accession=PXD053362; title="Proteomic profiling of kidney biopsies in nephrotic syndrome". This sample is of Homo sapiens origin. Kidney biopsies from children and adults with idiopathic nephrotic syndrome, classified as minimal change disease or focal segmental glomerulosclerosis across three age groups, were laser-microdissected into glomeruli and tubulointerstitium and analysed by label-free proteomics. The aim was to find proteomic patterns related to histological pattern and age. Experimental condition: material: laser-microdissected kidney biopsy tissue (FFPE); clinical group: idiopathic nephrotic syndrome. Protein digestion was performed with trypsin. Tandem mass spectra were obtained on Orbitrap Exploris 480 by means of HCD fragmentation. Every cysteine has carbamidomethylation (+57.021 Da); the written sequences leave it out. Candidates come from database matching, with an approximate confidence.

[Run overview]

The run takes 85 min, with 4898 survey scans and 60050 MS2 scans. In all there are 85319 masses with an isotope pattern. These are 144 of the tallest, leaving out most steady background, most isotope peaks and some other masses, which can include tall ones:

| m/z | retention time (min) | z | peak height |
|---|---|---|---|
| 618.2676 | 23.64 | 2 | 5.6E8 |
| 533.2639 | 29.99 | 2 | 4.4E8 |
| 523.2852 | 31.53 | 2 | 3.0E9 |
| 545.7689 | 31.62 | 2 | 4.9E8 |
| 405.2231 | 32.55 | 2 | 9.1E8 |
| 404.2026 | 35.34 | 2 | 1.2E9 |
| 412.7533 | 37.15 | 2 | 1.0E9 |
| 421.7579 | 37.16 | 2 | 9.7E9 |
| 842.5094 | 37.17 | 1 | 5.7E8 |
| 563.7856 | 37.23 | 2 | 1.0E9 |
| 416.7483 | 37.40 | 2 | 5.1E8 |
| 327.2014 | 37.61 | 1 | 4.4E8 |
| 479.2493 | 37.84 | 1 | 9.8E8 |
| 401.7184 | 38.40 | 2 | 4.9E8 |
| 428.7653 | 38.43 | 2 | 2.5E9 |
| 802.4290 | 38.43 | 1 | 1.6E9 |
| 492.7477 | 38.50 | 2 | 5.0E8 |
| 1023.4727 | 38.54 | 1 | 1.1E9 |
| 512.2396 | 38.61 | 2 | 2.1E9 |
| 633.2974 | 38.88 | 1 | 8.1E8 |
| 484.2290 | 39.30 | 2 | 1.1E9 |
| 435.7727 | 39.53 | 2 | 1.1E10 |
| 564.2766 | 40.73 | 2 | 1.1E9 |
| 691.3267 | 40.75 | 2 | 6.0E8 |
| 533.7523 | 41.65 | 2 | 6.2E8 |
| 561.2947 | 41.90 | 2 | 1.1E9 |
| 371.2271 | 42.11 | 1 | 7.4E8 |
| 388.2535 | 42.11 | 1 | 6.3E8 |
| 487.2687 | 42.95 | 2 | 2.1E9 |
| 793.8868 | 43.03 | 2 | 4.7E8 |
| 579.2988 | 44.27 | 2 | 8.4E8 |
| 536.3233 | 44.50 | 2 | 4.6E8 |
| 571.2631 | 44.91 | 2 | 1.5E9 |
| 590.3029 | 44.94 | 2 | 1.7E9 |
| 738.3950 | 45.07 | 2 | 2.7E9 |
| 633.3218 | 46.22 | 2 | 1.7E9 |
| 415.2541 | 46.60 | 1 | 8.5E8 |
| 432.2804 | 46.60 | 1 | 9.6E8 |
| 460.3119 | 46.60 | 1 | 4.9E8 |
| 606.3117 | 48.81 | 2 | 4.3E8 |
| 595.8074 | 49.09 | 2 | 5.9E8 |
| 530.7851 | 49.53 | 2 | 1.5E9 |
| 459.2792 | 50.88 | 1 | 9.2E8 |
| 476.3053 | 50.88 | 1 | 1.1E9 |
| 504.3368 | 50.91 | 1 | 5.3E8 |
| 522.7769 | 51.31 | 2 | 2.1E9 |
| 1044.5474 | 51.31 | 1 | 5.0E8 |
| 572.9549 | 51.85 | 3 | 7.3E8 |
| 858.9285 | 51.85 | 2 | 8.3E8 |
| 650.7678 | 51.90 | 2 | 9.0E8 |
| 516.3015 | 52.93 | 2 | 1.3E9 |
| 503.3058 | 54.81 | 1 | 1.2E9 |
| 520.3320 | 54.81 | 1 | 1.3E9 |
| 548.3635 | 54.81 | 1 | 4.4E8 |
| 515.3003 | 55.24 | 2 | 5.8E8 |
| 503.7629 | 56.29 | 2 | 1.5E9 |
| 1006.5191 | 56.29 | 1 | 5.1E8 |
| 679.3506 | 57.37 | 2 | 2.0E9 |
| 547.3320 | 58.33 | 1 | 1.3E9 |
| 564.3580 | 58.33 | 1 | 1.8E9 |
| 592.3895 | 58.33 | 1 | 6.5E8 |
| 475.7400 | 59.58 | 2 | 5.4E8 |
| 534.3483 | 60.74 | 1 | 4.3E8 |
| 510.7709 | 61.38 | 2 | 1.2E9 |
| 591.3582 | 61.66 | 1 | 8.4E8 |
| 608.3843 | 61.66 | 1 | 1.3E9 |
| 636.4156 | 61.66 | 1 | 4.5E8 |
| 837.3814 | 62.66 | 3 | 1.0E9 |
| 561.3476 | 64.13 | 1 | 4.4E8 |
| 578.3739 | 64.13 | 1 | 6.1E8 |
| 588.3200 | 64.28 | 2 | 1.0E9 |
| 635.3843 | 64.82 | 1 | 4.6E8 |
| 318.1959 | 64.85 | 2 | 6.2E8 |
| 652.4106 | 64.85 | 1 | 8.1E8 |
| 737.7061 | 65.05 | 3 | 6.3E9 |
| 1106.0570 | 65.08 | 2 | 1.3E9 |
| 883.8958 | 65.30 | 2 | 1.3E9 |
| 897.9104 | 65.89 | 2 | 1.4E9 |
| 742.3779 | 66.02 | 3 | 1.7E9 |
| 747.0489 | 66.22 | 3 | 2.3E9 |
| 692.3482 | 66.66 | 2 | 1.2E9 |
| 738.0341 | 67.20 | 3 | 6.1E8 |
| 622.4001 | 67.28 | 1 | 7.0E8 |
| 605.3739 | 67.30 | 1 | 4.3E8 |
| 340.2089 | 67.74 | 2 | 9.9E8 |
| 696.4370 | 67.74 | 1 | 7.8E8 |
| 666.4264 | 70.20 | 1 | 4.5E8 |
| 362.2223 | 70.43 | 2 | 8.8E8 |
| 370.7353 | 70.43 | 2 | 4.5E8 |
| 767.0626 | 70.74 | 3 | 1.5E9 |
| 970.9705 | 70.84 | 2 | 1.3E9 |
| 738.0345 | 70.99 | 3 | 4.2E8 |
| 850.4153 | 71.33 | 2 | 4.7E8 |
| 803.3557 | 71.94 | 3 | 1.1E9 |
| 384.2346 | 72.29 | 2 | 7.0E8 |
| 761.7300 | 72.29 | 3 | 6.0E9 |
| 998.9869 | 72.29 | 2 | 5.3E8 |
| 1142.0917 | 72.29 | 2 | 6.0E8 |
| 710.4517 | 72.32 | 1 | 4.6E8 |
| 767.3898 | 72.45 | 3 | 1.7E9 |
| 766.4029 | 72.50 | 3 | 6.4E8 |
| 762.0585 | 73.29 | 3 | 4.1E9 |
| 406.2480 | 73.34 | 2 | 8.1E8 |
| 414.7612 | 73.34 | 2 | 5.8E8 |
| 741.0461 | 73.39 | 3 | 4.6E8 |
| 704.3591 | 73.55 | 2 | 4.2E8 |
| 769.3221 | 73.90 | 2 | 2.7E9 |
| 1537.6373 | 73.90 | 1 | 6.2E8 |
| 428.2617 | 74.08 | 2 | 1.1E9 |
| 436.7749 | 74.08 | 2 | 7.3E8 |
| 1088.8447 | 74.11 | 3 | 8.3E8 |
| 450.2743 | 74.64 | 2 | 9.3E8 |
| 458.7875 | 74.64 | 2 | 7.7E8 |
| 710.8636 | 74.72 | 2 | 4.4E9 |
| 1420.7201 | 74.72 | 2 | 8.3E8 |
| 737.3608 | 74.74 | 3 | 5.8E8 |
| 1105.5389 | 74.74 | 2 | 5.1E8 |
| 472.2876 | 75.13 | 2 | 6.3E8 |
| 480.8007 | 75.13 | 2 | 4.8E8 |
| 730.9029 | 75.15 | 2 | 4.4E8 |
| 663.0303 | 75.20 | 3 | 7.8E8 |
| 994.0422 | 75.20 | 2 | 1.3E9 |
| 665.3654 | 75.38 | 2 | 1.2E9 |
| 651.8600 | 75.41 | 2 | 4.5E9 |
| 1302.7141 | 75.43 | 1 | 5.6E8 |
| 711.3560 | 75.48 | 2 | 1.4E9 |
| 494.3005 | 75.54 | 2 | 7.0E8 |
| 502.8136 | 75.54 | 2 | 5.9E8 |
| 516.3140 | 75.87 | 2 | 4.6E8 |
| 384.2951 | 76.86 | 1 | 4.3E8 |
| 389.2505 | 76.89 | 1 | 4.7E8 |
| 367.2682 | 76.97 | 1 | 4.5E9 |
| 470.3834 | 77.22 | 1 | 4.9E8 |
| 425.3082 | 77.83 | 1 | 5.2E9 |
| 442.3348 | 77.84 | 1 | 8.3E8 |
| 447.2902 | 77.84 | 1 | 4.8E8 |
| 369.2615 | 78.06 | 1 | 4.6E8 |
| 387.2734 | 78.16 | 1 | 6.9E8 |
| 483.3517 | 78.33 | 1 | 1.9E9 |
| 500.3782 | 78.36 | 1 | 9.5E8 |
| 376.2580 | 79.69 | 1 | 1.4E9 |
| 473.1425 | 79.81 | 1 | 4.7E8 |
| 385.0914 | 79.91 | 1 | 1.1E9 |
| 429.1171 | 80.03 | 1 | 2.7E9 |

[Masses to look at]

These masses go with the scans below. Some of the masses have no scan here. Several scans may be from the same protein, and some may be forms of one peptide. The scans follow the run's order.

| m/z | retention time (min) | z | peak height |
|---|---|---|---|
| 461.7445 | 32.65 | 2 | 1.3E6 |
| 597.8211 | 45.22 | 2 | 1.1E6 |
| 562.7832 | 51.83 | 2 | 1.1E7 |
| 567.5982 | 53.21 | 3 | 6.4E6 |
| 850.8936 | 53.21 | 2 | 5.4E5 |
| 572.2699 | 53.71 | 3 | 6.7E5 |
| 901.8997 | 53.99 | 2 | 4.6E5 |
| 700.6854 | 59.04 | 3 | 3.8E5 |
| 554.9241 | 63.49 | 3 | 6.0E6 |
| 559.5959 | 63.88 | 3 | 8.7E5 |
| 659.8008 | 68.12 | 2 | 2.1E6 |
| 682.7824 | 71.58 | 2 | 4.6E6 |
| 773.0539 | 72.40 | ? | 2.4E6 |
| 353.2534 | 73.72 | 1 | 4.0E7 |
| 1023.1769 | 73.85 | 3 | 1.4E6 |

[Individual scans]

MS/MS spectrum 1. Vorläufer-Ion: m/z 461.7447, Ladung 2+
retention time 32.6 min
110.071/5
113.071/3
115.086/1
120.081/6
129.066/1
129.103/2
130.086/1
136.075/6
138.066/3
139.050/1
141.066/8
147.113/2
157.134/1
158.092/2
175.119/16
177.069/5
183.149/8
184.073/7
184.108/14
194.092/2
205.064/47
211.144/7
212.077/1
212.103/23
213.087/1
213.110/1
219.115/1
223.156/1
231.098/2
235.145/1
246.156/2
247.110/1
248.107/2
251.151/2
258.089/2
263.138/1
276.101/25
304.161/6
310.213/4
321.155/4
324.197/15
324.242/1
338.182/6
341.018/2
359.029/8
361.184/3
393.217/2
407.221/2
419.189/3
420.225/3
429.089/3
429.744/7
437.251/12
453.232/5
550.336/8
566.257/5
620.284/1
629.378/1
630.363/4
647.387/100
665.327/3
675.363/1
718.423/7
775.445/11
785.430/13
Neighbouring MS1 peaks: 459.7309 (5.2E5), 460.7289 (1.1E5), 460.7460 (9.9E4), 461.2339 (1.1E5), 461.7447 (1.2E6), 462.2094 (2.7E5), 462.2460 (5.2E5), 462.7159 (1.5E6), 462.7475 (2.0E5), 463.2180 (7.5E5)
Candidates, best first: {"M(+15.99)GAPIVYR": 0.99}
Matched peaks: GA internal at 129.066; immonium Y at 136.075; b2-64 at 141.066; y1-17 at 158.092; y1 at 175.119; a2 at 177.069; PI-28 internal at 183.149; b2 at 205.064; PI internal at 211.144; b3-64 at 212.103; VY-28 internal at 235.145; a3 at 248.107; b3-18 at 258.089; VY internal at 263.138; b3 at 276.101; PIV internal at 310.213; y2-17 at 321.155; y5^2+ at 324.197; y2 at 338.182; y3-17 at 420.225; precursor-64^2+ at 429.744; y3 at 437.251; precursor-17^2+ at 453.232; y4 at 550.336; y5-17 at 630.363; y5 at 647.387; y6 at 718.423; y7 at 775.445

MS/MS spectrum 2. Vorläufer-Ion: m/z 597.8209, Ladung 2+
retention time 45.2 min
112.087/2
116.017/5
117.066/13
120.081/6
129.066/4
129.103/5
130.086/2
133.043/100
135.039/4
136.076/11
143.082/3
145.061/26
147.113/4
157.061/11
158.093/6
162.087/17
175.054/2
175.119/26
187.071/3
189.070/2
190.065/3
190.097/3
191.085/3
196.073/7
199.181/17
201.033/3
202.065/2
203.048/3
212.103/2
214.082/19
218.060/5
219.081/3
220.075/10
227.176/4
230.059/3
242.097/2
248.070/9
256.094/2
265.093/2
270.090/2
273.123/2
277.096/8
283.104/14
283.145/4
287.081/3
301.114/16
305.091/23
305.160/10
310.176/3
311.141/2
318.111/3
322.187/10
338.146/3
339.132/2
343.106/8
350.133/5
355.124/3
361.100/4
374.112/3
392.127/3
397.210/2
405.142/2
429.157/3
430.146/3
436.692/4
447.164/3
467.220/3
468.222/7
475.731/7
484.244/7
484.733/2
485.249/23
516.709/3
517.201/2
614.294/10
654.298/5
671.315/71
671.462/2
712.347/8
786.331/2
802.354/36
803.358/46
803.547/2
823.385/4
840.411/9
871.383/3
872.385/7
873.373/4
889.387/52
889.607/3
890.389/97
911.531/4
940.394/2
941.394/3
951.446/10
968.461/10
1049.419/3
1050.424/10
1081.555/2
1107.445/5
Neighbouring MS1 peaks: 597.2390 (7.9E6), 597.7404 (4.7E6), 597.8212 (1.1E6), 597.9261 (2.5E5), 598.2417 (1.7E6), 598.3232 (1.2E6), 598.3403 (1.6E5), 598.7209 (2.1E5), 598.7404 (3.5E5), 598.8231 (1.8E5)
Candidates, best first: {"LLQQDLSSYK": 0.90}
Matched peaks: y1-18 at 129.103; y1-17 at 130.086; immonium Y at 136.076; y1 at 147.113; a2 at 199.181; b2 at 227.176; y2 at 310.176; y3 at 397.210; y4-17 at 467.220; y8-18^2+ at 475.731; y4 at 484.244; y8^2+ at 484.733; y6 at 712.347; y7-17 at 823.385; y7 at 840.411; y8-17 at 951.446; y8 at 968.461; y9 at 1081.555

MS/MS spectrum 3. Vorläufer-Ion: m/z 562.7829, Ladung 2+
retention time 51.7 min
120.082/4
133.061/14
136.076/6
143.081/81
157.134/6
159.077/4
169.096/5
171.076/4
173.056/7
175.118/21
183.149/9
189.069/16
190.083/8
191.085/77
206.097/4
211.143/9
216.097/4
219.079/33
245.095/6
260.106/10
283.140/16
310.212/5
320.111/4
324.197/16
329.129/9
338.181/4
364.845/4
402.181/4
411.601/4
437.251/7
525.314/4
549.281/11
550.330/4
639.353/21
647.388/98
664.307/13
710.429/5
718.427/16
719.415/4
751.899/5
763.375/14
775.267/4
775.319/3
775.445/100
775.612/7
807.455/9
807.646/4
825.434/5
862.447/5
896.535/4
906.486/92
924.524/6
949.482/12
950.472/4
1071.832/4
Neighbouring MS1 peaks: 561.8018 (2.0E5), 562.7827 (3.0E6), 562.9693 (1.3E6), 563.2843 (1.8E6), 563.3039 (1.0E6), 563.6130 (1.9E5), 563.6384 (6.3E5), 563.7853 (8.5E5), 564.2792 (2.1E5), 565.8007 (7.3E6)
Relative to scan 1, the neutral mass is about 202.08 Da heavier. Recurring here: scan 1's y1, y2, y3, y4, y5, y5^2+, y6 and y7.
Candidates, best first: {"SMMGAPIVYR": 0.99}
Matched peaks: immonium Y at 136.076; AP internal at 169.096; y1 at 175.118; PI-28 internal at 183.149; MG internal at 189.069; a2 at 191.085; PI internal at 211.143; b2 at 219.079; MGA internal at 260.106; PIV internal at 310.212; MMG internal at 320.111; y5^2+ at 324.197; y2 at 338.181; y3 at 437.251; y4 at 550.330; y5 at 647.388; y6 at 718.427; y7 at 775.445; y8 at 906.486

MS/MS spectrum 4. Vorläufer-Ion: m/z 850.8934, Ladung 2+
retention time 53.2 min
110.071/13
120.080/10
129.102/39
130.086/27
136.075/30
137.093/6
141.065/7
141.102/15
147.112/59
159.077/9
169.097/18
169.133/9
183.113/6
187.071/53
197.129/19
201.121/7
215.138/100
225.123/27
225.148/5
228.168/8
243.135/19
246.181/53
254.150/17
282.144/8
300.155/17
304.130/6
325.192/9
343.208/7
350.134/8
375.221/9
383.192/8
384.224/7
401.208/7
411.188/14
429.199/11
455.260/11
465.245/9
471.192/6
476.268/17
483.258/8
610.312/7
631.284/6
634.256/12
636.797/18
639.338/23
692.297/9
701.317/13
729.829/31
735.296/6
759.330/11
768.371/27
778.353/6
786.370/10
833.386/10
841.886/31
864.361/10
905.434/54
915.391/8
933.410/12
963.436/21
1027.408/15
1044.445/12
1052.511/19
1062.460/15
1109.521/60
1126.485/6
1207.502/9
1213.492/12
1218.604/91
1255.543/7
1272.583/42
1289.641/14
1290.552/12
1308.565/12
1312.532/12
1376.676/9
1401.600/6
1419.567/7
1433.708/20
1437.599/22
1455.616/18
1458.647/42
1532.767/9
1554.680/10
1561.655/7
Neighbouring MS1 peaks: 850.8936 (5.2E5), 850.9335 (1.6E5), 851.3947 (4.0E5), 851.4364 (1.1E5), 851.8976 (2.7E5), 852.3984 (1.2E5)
Candidates, best first: {"ELGEYGFHEYTEVK": 0.99}
Matched peaks: immonium H at 110.071; immonium F at 120.080; y1-18 at 129.102; y1-17 at 130.086; immonium Y at 136.075; y1 at 147.112; GE-28 internal at 159.077; GE internal at 187.071; a2 at 215.138; b2-18 at 225.123; y2-18 at 228.168; b2 at 243.135; y2 at 246.181; b3-18 at 282.144; b3 at 300.155; GEY internal at 350.134; y3 at 375.221; b4-18 at 411.188; b4 at 429.199; y4 at 476.268; y10^2+ at 636.797; y5 at 639.338; y11^2+ at 701.317; y12^2+ at 729.829; y6 at 768.371; b7-18 at 778.353; y13^2+ at 786.370; precursor-18^2+ at 841.886; y7 at 905.434; b8-18 at 915.391; b8 at 933.410; b9-18 at 1044.445; y8 at 1052.511; b9 at 1062.460; y9 at 1109.521; b10-18 at 1207.502; y10-17 at 1255.543; y10 at 1272.583; b11-18 at 1308.565; b12-18 at 1437.599; b12 at 1455.616; y12 at 1458.647; b13 at 1554.680

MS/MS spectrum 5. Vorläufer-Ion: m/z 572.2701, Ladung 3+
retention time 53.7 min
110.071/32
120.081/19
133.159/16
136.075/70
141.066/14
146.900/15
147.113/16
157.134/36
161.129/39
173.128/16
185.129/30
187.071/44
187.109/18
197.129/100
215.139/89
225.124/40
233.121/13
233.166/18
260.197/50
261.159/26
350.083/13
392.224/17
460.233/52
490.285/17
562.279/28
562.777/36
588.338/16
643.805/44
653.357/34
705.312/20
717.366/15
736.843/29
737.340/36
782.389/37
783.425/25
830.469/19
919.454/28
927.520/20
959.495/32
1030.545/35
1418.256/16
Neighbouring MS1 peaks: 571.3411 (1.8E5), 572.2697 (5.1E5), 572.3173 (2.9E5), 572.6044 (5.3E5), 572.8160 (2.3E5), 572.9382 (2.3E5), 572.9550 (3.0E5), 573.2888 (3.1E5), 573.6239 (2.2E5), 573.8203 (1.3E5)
Compared with scan 4, this peptide measures about 14.02 Da heavier. Moved by the same mass: that scan's y1 to 161.129, y2 to 260.197, y4 to 490.285, y5 to 653.357, y6 to 782.389.
Candidates, best first: {"ELGEYGFHEYTEVK(+14.02)": 0.80, "ELGEYGFHEYTE(+14.02)VK": 0.05, "another sequence or form": 0.15}
Matched peaks (first sequence): immonium H at 110.071; immonium F at 120.081; immonium Y at 136.075; y1 at 161.129; GE internal at 187.071; a2 at 215.139; b2-18 at 225.124; y2 at 260.197; y7^2+ at 460.233; y4 at 490.285; y9^2+ at 562.279; y9^2+ iso1 at 562.777; y10^2+ at 643.805; y5 at 653.357; y12^2+ at 736.843; y12^2+ iso1 at 737.340; y6 at 782.389; y7 at 919.454

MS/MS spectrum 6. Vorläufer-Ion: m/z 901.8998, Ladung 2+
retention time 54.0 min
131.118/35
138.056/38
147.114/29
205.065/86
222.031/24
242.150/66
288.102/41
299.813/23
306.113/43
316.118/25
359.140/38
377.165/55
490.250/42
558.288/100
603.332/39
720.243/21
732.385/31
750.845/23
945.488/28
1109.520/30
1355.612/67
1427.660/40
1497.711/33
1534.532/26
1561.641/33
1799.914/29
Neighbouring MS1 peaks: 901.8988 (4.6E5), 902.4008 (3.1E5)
Candidates, best first: {"M(+15.99)GTAASCYDVQIIDDK": 0.99}
Matched peaks: y1 at 147.114; b2 at 205.065; QI internal at 242.150; b3-18 at 288.102; b3 at 306.113; b4-18 at 359.140; y3 at 377.165; y4 at 490.250; y5 at 603.332; y8 at 945.488; y11 at 1355.612; y13 at 1497.711

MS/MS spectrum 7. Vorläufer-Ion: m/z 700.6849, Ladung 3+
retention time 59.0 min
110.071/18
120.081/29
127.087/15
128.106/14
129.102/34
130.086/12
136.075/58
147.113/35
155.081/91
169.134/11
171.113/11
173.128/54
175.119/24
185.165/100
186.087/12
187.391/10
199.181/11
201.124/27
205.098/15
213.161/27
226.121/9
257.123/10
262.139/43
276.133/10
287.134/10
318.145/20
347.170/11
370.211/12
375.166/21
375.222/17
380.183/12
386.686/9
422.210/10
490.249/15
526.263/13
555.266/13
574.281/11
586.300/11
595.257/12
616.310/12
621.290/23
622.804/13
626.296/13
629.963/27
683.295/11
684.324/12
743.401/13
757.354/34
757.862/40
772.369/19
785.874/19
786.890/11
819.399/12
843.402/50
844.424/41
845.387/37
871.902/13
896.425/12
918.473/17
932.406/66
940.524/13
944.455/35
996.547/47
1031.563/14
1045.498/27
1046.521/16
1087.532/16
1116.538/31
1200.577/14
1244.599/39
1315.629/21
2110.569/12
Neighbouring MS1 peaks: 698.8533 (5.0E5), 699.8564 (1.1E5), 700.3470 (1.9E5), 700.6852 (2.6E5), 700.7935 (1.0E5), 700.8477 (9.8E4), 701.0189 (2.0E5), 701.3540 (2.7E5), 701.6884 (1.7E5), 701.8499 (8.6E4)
Candidates, best first: {"IVPGYGPTAGAAISSHMDIDK": 0.99}
Matched peaks: immonium H at 110.071; y1-18 at 129.102; y1-17 at 130.086; immonium Y at 136.075; y1 at 147.113; a2 at 185.165; b2 at 213.161; y2 at 262.139; PGY internal at 318.145; PGYG internal at 375.166; y3 at 375.222; y4 at 490.249; y5 at 621.290; y12^2+ at 622.804; y19^3+ at 629.963; y16^2+ at 785.874; y7 at 845.387; y8 at 932.406; y19^2+ at 944.455; y9 at 1045.498; y10 at 1116.538; y12 at 1244.599; y13 at 1315.629

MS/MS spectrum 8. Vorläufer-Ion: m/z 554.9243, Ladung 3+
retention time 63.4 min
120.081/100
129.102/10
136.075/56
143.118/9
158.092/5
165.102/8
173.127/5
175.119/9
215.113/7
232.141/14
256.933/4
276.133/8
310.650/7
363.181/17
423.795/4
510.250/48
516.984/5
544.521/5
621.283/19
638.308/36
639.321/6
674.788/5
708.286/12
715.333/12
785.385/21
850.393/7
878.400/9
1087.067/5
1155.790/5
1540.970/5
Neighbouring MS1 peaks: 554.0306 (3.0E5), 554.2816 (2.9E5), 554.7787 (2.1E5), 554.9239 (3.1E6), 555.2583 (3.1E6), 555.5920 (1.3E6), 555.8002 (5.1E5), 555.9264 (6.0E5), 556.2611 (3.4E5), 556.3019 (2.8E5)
Candidates, best first: {"GIKDEDGYFQFMGR": 0.99}
Matched peaks: immonium F at 120.081; immonium Y at 136.075; a2 at 143.118; y1-17 at 158.092; y1 at 175.119; y2-17 at 215.113; y2 at 232.141; FQ internal at 276.133; y3 at 363.181; y4 at 510.250; y5-17 at 621.283; y5 at 638.308; b7 at 715.333

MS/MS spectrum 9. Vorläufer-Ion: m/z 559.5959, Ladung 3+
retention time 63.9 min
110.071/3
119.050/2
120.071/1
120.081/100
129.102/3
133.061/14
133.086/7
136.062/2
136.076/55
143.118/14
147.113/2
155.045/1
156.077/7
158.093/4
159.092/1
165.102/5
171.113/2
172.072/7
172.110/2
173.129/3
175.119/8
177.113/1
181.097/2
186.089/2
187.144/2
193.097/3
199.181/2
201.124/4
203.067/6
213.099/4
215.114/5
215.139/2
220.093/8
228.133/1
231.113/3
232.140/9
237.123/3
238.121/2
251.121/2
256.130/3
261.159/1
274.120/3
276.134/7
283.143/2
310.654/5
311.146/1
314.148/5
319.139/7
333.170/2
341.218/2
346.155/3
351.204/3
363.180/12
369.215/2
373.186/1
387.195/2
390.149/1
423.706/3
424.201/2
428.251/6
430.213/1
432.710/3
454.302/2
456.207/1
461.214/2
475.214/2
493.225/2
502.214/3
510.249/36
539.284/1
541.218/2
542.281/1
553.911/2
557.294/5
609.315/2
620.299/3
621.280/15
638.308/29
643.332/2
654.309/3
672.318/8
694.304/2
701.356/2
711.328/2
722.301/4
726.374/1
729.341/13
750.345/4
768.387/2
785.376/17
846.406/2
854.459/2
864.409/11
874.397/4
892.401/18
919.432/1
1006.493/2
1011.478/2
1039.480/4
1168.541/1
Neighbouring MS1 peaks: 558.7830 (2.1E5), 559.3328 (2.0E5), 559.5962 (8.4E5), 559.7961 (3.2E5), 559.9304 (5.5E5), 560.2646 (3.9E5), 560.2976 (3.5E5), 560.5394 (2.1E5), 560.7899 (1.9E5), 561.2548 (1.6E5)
Compared with scan 8, this peptide measures about 14.01 Da heavier. Shared peaks include scan 8's y1, y2, y3, y4 and y5. Shifted by that mass: that scan's b7 to 729.341.
Candidates, best first: {"GIK(+14.02)DEDGYFQFMGR": 0.60, "GIKD(+14.02)EDGYFQFMGR": 0.25, "another sequence or form": 0.15}
Matched peaks (first sequence): immonium F at 120.081; immonium Y at 136.076; a2 at 143.118; y1-17 at 158.093; b2 at 171.113; y1 at 175.119; y2-17 at 215.114; y2 at 232.140; FQ internal at 276.134; y5-17^2+ at 311.146; y3-17 at 346.155; y3 at 363.180; b4 at 428.251; y4-17 at 493.225; K(+14.02)DED internal at 502.214; y4 at 510.249; b5-18 at 539.284; b5 at 557.294; y5-17 at 621.280; y5 at 638.308; b6-18 at 654.309; b6 at 672.318; b7-18 at 711.328; b7 at 729.341; y6 at 785.376; a8 at 864.409; b8-18 at 874.397; b8 at 892.401; a9 at 1011.478; b9 at 1039.480

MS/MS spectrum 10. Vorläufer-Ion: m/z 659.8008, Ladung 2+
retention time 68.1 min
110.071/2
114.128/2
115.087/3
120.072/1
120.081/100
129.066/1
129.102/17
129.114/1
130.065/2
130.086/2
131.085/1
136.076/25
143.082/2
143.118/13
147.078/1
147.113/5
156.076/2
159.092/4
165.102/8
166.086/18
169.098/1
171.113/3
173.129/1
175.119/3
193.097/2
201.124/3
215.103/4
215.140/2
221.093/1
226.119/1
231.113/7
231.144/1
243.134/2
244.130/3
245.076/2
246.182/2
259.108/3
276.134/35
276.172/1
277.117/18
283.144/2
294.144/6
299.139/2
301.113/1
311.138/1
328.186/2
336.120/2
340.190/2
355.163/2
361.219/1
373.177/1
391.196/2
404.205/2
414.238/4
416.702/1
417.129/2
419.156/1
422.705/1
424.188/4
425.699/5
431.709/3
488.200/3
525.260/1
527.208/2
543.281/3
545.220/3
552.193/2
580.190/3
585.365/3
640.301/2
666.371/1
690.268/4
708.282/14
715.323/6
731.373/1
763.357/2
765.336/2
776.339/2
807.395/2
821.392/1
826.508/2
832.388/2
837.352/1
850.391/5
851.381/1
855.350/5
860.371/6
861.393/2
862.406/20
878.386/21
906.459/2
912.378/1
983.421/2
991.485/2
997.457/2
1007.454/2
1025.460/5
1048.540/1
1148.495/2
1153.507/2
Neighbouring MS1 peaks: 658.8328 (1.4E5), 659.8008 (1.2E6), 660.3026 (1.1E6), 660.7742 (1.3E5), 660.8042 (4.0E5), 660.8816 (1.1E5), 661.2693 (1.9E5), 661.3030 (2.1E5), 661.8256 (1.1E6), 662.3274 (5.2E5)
Against scan 8, this peptide measures about 344.16 Da lighter. The peaks in common include that scan's b7. Moved by the same mass: that scan's y4 to 166.086 (y1 here), y5 to 294.144 (y2 here).
Candidates, best first: {"GIKDEDGYFQF": 0.99}
Matched peaks: immonium F at 120.081; immonium Y at 136.076; a2 at 143.118; y1 at 166.086; b2 at 171.113; GY-28 internal at 193.097; GY internal at 221.093; KD internal at 244.130; DE internal at 245.076; y2-18 at 276.134; y2-17 at 277.117; YF-28 internal at 283.144; y2 at 294.144; YF internal at 311.138; DGY internal at 336.120; b4 at 414.238; DEDG internal at 417.129; y3-17 at 424.188; KDED internal at 488.200; b5-18 at 525.260; b5 at 543.281; b6-18 at 640.301; b7 at 715.323; y6 at 776.339; a8 at 850.391; b8-18 at 860.371; b8 at 878.386; b9-18 at 1007.454; b9 at 1025.460; y9 at 1148.495; b10 at 1153.507

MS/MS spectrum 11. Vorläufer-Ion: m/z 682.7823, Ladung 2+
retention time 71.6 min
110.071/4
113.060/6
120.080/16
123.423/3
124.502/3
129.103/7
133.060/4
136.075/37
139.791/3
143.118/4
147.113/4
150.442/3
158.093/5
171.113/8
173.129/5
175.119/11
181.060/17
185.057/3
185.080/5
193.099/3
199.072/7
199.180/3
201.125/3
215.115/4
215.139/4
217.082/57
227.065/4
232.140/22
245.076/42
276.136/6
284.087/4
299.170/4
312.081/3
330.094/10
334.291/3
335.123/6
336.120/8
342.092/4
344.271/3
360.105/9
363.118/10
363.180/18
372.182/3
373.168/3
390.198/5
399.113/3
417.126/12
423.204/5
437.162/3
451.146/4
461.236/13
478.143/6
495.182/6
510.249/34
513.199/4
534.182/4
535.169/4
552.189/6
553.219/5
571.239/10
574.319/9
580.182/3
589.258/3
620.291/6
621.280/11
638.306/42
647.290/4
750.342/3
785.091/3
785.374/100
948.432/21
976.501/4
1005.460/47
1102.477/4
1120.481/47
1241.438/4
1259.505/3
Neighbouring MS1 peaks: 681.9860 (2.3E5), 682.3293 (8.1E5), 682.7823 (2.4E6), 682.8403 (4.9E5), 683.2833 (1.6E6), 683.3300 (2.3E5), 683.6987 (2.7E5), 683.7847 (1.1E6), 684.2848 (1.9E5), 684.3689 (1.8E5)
Against scan 8, the neutral mass is about 298.20 Da lighter. The peaks in common include that scan's y1, y2, y3, y4 and y5. Moved by the same mass: that scan's b7 to 417.126 (b4 here).
Candidates, best first: {"DEDGYFQFMGR": 0.99}
Matched peaks: immonium F at 120.080; immonium Y at 136.075; y1-17 at 158.093; y1 at 175.119; y2-17 at 215.115; a2 at 217.082; b2-18 at 227.065; y2 at 232.140; b2 at 245.076; FQ internal at 276.136; DGY internal at 336.120; b3-18 at 342.092; b3 at 360.105; y3 at 363.180; b4-18 at 399.113; b4 at 417.126; FQF internal at 423.204; y4 at 510.249; a5 at 552.189; b5 at 580.182; y5-17 at 621.280; y5 at 638.306; y6 at 785.374; y7 at 948.432; y8 at 1005.460; y9-18 at 1102.477; y9 at 1120.481

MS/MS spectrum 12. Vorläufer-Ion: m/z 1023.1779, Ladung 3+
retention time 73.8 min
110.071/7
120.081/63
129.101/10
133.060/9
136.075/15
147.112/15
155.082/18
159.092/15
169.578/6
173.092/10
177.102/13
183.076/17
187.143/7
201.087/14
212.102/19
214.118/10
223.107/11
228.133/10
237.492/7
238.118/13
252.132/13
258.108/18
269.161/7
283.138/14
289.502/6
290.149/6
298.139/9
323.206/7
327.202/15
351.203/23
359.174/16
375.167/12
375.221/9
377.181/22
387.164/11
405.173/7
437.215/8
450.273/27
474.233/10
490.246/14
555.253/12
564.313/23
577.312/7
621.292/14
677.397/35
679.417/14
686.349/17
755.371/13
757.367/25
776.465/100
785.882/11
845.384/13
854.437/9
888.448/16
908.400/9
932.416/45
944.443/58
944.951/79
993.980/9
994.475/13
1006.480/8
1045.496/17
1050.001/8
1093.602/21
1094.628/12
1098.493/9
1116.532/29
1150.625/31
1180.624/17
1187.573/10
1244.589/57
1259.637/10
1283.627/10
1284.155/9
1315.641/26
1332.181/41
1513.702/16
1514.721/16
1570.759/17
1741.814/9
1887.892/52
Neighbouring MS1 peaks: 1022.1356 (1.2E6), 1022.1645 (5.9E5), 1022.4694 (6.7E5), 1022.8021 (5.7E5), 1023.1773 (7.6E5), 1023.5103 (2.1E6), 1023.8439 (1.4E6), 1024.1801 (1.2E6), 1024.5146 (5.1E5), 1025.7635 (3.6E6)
Compared with scan 7, the neutral mass is about 967.48 Da heavier. The peaks in common include scan 7's y7, y8, y9, y10, y12, y13, y16^2+ and y19^2+. Shifted by that mass: that scan's b2 to 1180.624 (b12 here).
Candidates, best first: {"EAGFPPGVVNIVPGYGPTAGAAISSHMDIDK": 0.99}
Matched peaks: immonium H at 110.071; immonium F at 120.081; y1-18 at 129.101; immonium Y at 136.075; y1 at 147.112; PG internal at 155.082; a2 at 173.092; b2-18 at 183.076; b2 at 201.087; VN internal at 214.118; NI internal at 228.133; PPG internal at 252.132; b3 at 258.108; VNI internal at 327.202; PPGV internal at 351.203; PGYG internal at 375.167; y3 at 375.221; a4 at 377.181; b4-18 at 387.164; b4 at 405.173; PPGVV internal at 450.273; y4 at 490.246; PPGVVN internal at 564.313; y5 at 621.292; b8 at 755.371; y15^2+ at 757.367; y16^2+ at 785.882; y7 at 845.384; b9 at 854.437; y8 at 932.416; y19^2+ at 944.443; y19^2+ iso1 at 944.951; y20^2+ at 993.980; y20^2+ iso1 at 994.475; y9 at 1045.496; y10 at 1116.532; b12 at 1180.624; y11 at 1187.573; y12 at 1244.589; y26^2+ at 1283.627; y13 at 1315.641; y27^2+ at 1332.181; y15 at 1513.702; y16 at 1570.759; y19 at 1887.892

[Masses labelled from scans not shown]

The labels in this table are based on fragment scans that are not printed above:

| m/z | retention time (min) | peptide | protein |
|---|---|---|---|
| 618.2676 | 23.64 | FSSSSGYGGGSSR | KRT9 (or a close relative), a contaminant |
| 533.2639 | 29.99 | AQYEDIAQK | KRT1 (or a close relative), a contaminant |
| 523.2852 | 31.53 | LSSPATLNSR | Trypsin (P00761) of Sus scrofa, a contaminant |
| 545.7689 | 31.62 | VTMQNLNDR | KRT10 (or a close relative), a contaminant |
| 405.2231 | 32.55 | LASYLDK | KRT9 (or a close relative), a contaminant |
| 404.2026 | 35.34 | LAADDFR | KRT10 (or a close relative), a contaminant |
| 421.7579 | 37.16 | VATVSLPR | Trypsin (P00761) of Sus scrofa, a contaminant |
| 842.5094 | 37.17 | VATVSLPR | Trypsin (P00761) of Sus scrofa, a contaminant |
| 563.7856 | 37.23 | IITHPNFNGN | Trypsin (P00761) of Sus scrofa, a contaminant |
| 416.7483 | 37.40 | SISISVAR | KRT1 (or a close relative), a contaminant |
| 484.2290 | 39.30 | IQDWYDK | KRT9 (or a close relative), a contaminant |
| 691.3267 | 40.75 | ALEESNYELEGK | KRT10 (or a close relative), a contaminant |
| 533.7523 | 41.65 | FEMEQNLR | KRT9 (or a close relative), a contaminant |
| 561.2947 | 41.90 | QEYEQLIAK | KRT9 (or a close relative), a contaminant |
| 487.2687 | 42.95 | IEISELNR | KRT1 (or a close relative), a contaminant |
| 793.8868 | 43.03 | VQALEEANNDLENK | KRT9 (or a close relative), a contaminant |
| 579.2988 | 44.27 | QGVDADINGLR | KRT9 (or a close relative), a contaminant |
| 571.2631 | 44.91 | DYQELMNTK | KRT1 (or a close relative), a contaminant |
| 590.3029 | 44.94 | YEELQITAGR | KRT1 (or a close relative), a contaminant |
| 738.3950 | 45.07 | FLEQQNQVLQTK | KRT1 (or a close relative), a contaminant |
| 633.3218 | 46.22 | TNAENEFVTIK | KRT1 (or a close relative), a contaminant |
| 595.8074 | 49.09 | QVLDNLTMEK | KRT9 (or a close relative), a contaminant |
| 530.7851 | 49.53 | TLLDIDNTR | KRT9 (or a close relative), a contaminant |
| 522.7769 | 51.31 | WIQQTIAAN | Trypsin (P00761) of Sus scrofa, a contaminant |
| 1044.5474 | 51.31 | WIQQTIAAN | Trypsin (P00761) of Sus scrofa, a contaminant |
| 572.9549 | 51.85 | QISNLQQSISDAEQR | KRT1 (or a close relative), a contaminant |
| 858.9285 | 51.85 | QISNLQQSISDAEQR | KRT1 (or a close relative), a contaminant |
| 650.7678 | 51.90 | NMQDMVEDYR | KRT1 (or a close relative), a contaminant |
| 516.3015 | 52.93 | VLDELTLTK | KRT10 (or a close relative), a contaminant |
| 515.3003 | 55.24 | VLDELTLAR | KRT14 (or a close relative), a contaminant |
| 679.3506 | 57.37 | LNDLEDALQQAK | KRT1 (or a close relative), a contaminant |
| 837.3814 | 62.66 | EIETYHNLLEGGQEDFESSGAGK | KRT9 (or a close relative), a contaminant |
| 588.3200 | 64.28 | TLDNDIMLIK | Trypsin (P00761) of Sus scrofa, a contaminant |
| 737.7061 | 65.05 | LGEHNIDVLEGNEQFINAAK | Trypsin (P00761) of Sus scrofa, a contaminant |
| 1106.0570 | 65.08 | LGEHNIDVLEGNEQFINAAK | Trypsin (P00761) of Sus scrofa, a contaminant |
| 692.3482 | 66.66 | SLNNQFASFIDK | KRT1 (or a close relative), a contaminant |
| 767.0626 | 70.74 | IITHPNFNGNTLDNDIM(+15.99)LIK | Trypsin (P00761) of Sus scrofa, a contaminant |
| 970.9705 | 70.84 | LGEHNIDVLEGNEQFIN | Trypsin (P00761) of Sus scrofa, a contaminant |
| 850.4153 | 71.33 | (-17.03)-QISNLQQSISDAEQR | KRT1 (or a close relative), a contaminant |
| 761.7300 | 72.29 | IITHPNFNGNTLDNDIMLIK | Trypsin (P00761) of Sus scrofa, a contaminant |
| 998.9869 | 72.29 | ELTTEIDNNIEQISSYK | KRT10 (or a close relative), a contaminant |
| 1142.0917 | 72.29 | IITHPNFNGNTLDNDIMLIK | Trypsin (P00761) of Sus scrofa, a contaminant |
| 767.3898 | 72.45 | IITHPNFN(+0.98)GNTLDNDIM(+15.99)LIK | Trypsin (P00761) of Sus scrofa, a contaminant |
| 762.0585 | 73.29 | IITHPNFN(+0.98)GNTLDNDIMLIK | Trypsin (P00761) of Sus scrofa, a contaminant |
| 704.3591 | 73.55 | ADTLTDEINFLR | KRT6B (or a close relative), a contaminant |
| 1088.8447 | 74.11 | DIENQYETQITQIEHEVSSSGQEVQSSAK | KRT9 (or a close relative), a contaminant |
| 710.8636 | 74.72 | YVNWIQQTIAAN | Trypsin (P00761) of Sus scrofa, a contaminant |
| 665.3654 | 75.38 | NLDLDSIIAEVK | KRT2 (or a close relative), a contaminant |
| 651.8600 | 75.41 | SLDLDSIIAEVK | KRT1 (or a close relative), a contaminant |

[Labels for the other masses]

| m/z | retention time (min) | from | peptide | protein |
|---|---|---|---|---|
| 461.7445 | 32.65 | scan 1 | M(+15.99)GAPIVYR | ACSM2A (or a close relative) |
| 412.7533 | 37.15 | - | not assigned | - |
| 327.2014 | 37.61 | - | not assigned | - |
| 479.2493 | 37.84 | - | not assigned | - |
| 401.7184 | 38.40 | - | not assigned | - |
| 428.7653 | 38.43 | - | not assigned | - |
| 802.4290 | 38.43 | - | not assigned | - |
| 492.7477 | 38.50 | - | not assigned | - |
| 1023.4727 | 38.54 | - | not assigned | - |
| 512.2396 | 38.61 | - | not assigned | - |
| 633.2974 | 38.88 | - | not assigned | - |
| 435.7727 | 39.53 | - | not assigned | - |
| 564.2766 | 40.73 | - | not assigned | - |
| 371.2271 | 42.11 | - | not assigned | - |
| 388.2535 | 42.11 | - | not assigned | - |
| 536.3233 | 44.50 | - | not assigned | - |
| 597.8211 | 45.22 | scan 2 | LLQQDLSSYK | ACSM2A (or a close relative) |
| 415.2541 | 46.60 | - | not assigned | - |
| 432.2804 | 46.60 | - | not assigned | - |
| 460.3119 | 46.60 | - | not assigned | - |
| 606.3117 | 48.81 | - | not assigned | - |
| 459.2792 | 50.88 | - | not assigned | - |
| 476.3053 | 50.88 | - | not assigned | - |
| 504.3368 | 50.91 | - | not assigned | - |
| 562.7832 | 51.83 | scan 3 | SMMGAPIVYR | ACSM2A (or a close relative) |
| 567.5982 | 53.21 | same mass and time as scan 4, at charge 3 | ELGEYGFHEYTEVK | ALDH1A1 |
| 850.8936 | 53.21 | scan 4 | ELGEYGFHEYTEVK | ALDH1A1 |
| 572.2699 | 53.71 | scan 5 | ELGEYGFHEYTEVK(+14.02) (site uncertain) | ALDH1A1 |
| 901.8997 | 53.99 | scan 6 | M(+15.99)GTAASCYDVQIIDDK | ACSM2A |
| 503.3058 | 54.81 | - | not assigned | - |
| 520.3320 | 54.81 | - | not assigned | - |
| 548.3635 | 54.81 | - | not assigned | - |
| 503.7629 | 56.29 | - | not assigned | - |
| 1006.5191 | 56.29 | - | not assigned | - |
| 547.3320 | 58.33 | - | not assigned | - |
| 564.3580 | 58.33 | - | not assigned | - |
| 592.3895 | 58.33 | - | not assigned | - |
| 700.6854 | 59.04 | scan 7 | IVPGYGPTAGAAISSHMDIDK | ALDH1A1 |
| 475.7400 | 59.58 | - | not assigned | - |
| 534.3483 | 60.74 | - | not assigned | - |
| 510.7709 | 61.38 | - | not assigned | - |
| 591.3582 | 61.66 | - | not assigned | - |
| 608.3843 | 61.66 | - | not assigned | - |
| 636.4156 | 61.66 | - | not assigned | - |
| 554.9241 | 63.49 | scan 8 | GIKDEDGYFQFMGR | ACSM2A (or a close relative) |
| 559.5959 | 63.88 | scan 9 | GIK(+14.02)DEDGYFQFMGR (site uncertain) | ACSM2A (or a close relative) |
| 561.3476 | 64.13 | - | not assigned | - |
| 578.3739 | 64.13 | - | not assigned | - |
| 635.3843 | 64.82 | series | likely a PEG-type polymer or detergent, in a series with steps of C2H4O | - |
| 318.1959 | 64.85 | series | likely a PEG-type polymer or detergent, in a series with steps of C2H4O | - |
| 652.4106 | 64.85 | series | likely a PEG-type polymer or detergent, in a series with steps of C2H4O | - |
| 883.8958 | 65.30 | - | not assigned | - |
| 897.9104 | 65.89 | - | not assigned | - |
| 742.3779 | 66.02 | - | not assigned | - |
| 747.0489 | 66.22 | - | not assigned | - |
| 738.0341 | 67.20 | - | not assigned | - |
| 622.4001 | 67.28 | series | likely a PEG-type polymer or detergent, in a series with steps of C2H4O | - |
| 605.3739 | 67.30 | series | likely a PEG-type polymer or detergent, in a series with steps of C2H4O | - |
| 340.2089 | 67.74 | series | likely a PEG-type polymer or detergent, in a series with steps of C2H4O | - |
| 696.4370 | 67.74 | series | likely a PEG-type polymer or detergent, in a series with steps of C2H4O | - |
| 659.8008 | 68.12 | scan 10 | GIKDEDGYFQF | ACSM2A (or a close relative) |
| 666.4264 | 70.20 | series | likely a PEG-type polymer or detergent, in a series with steps of C2H4O | - |
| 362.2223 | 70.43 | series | likely a PEG-type polymer or detergent, in a series with steps of C2H4O | - |
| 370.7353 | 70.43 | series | likely a PEG-type polymer or detergent, in a series with steps of C2H4O | - |
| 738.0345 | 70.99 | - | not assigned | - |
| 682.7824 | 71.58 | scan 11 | DEDGYFQFMGR | ACSM2A (or a close relative) |
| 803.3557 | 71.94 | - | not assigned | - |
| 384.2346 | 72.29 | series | likely a PEG-type polymer or detergent, in a series with steps of C2H4O | - |
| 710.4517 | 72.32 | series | likely a PEG-type polymer or detergent, in a series with steps of C2H4O | - |
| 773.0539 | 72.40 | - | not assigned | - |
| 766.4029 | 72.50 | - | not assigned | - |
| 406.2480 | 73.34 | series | likely a PEG-type polymer or detergent, in a series with steps of C2H4O | - |
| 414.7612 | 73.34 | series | likely a PEG-type polymer or detergent, in a series with steps of C2H4O | - |
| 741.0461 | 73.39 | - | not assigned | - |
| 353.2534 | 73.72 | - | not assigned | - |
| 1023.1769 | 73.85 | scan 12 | EAGFPPGVVNIVPGYGPTAGAAISSHMDIDK | ALDH1A1 |
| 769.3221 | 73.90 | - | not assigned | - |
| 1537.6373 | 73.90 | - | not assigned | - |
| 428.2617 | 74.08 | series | likely a PEG-type polymer or detergent, in a series with steps of C2H4O | - |
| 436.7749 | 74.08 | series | likely a PEG-type polymer or detergent, in a series with steps of C2H4O | - |
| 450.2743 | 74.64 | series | likely a PEG-type polymer or detergent, in a series with steps of C2H4O | - |
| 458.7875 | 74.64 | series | likely a PEG-type polymer or detergent, in a series with steps of C2H4O | - |
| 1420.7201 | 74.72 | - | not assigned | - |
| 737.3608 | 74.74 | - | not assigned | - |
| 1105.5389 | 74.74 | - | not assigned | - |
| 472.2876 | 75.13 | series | likely a PEG-type polymer or detergent, in a series with steps of C2H4O | - |
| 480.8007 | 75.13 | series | likely a PEG-type polymer or detergent, in a series with steps of C2H4O | - |
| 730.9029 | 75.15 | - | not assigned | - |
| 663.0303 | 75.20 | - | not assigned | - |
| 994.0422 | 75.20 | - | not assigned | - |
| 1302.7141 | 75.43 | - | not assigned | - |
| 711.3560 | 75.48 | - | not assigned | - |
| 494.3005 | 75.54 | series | likely a PEG-type polymer or detergent, in a series with steps of C2H4O | - |
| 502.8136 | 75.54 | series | likely a PEG-type polymer or detergent, in a series with steps of C2H4O | - |
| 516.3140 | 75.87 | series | likely a PEG-type polymer or detergent, in a series with steps of C2H4O | - |
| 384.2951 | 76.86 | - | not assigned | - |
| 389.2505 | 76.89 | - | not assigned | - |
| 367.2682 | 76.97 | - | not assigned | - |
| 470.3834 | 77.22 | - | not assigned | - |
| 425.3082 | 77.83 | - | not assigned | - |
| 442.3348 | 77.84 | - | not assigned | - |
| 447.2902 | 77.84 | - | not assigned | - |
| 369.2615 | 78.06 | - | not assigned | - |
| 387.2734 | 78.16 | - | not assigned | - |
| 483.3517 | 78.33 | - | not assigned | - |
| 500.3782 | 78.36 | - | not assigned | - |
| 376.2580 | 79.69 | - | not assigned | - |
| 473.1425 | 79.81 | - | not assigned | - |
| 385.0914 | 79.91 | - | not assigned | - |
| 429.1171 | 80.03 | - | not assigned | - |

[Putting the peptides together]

- Scans 1, 2, 3, 6, 8, 9, 10 and 11: 7 peptides of Acyl-coenzyme A synthetase ACSM2A, mitochondrial (ACSM2A, Q08AH3). These scans cover residues 307-316, 318-327, 383-398 and 448-461 of its 577 residues. 6 of the peptides could also come from a close relative.
- Scans 4, 5, 7 and 12: 3 peptides of Aldehyde dehydrogenase 1A1 (ALDH1A1, P00352). These scans cover residues 211-241 and 477-490 of its 501 residues.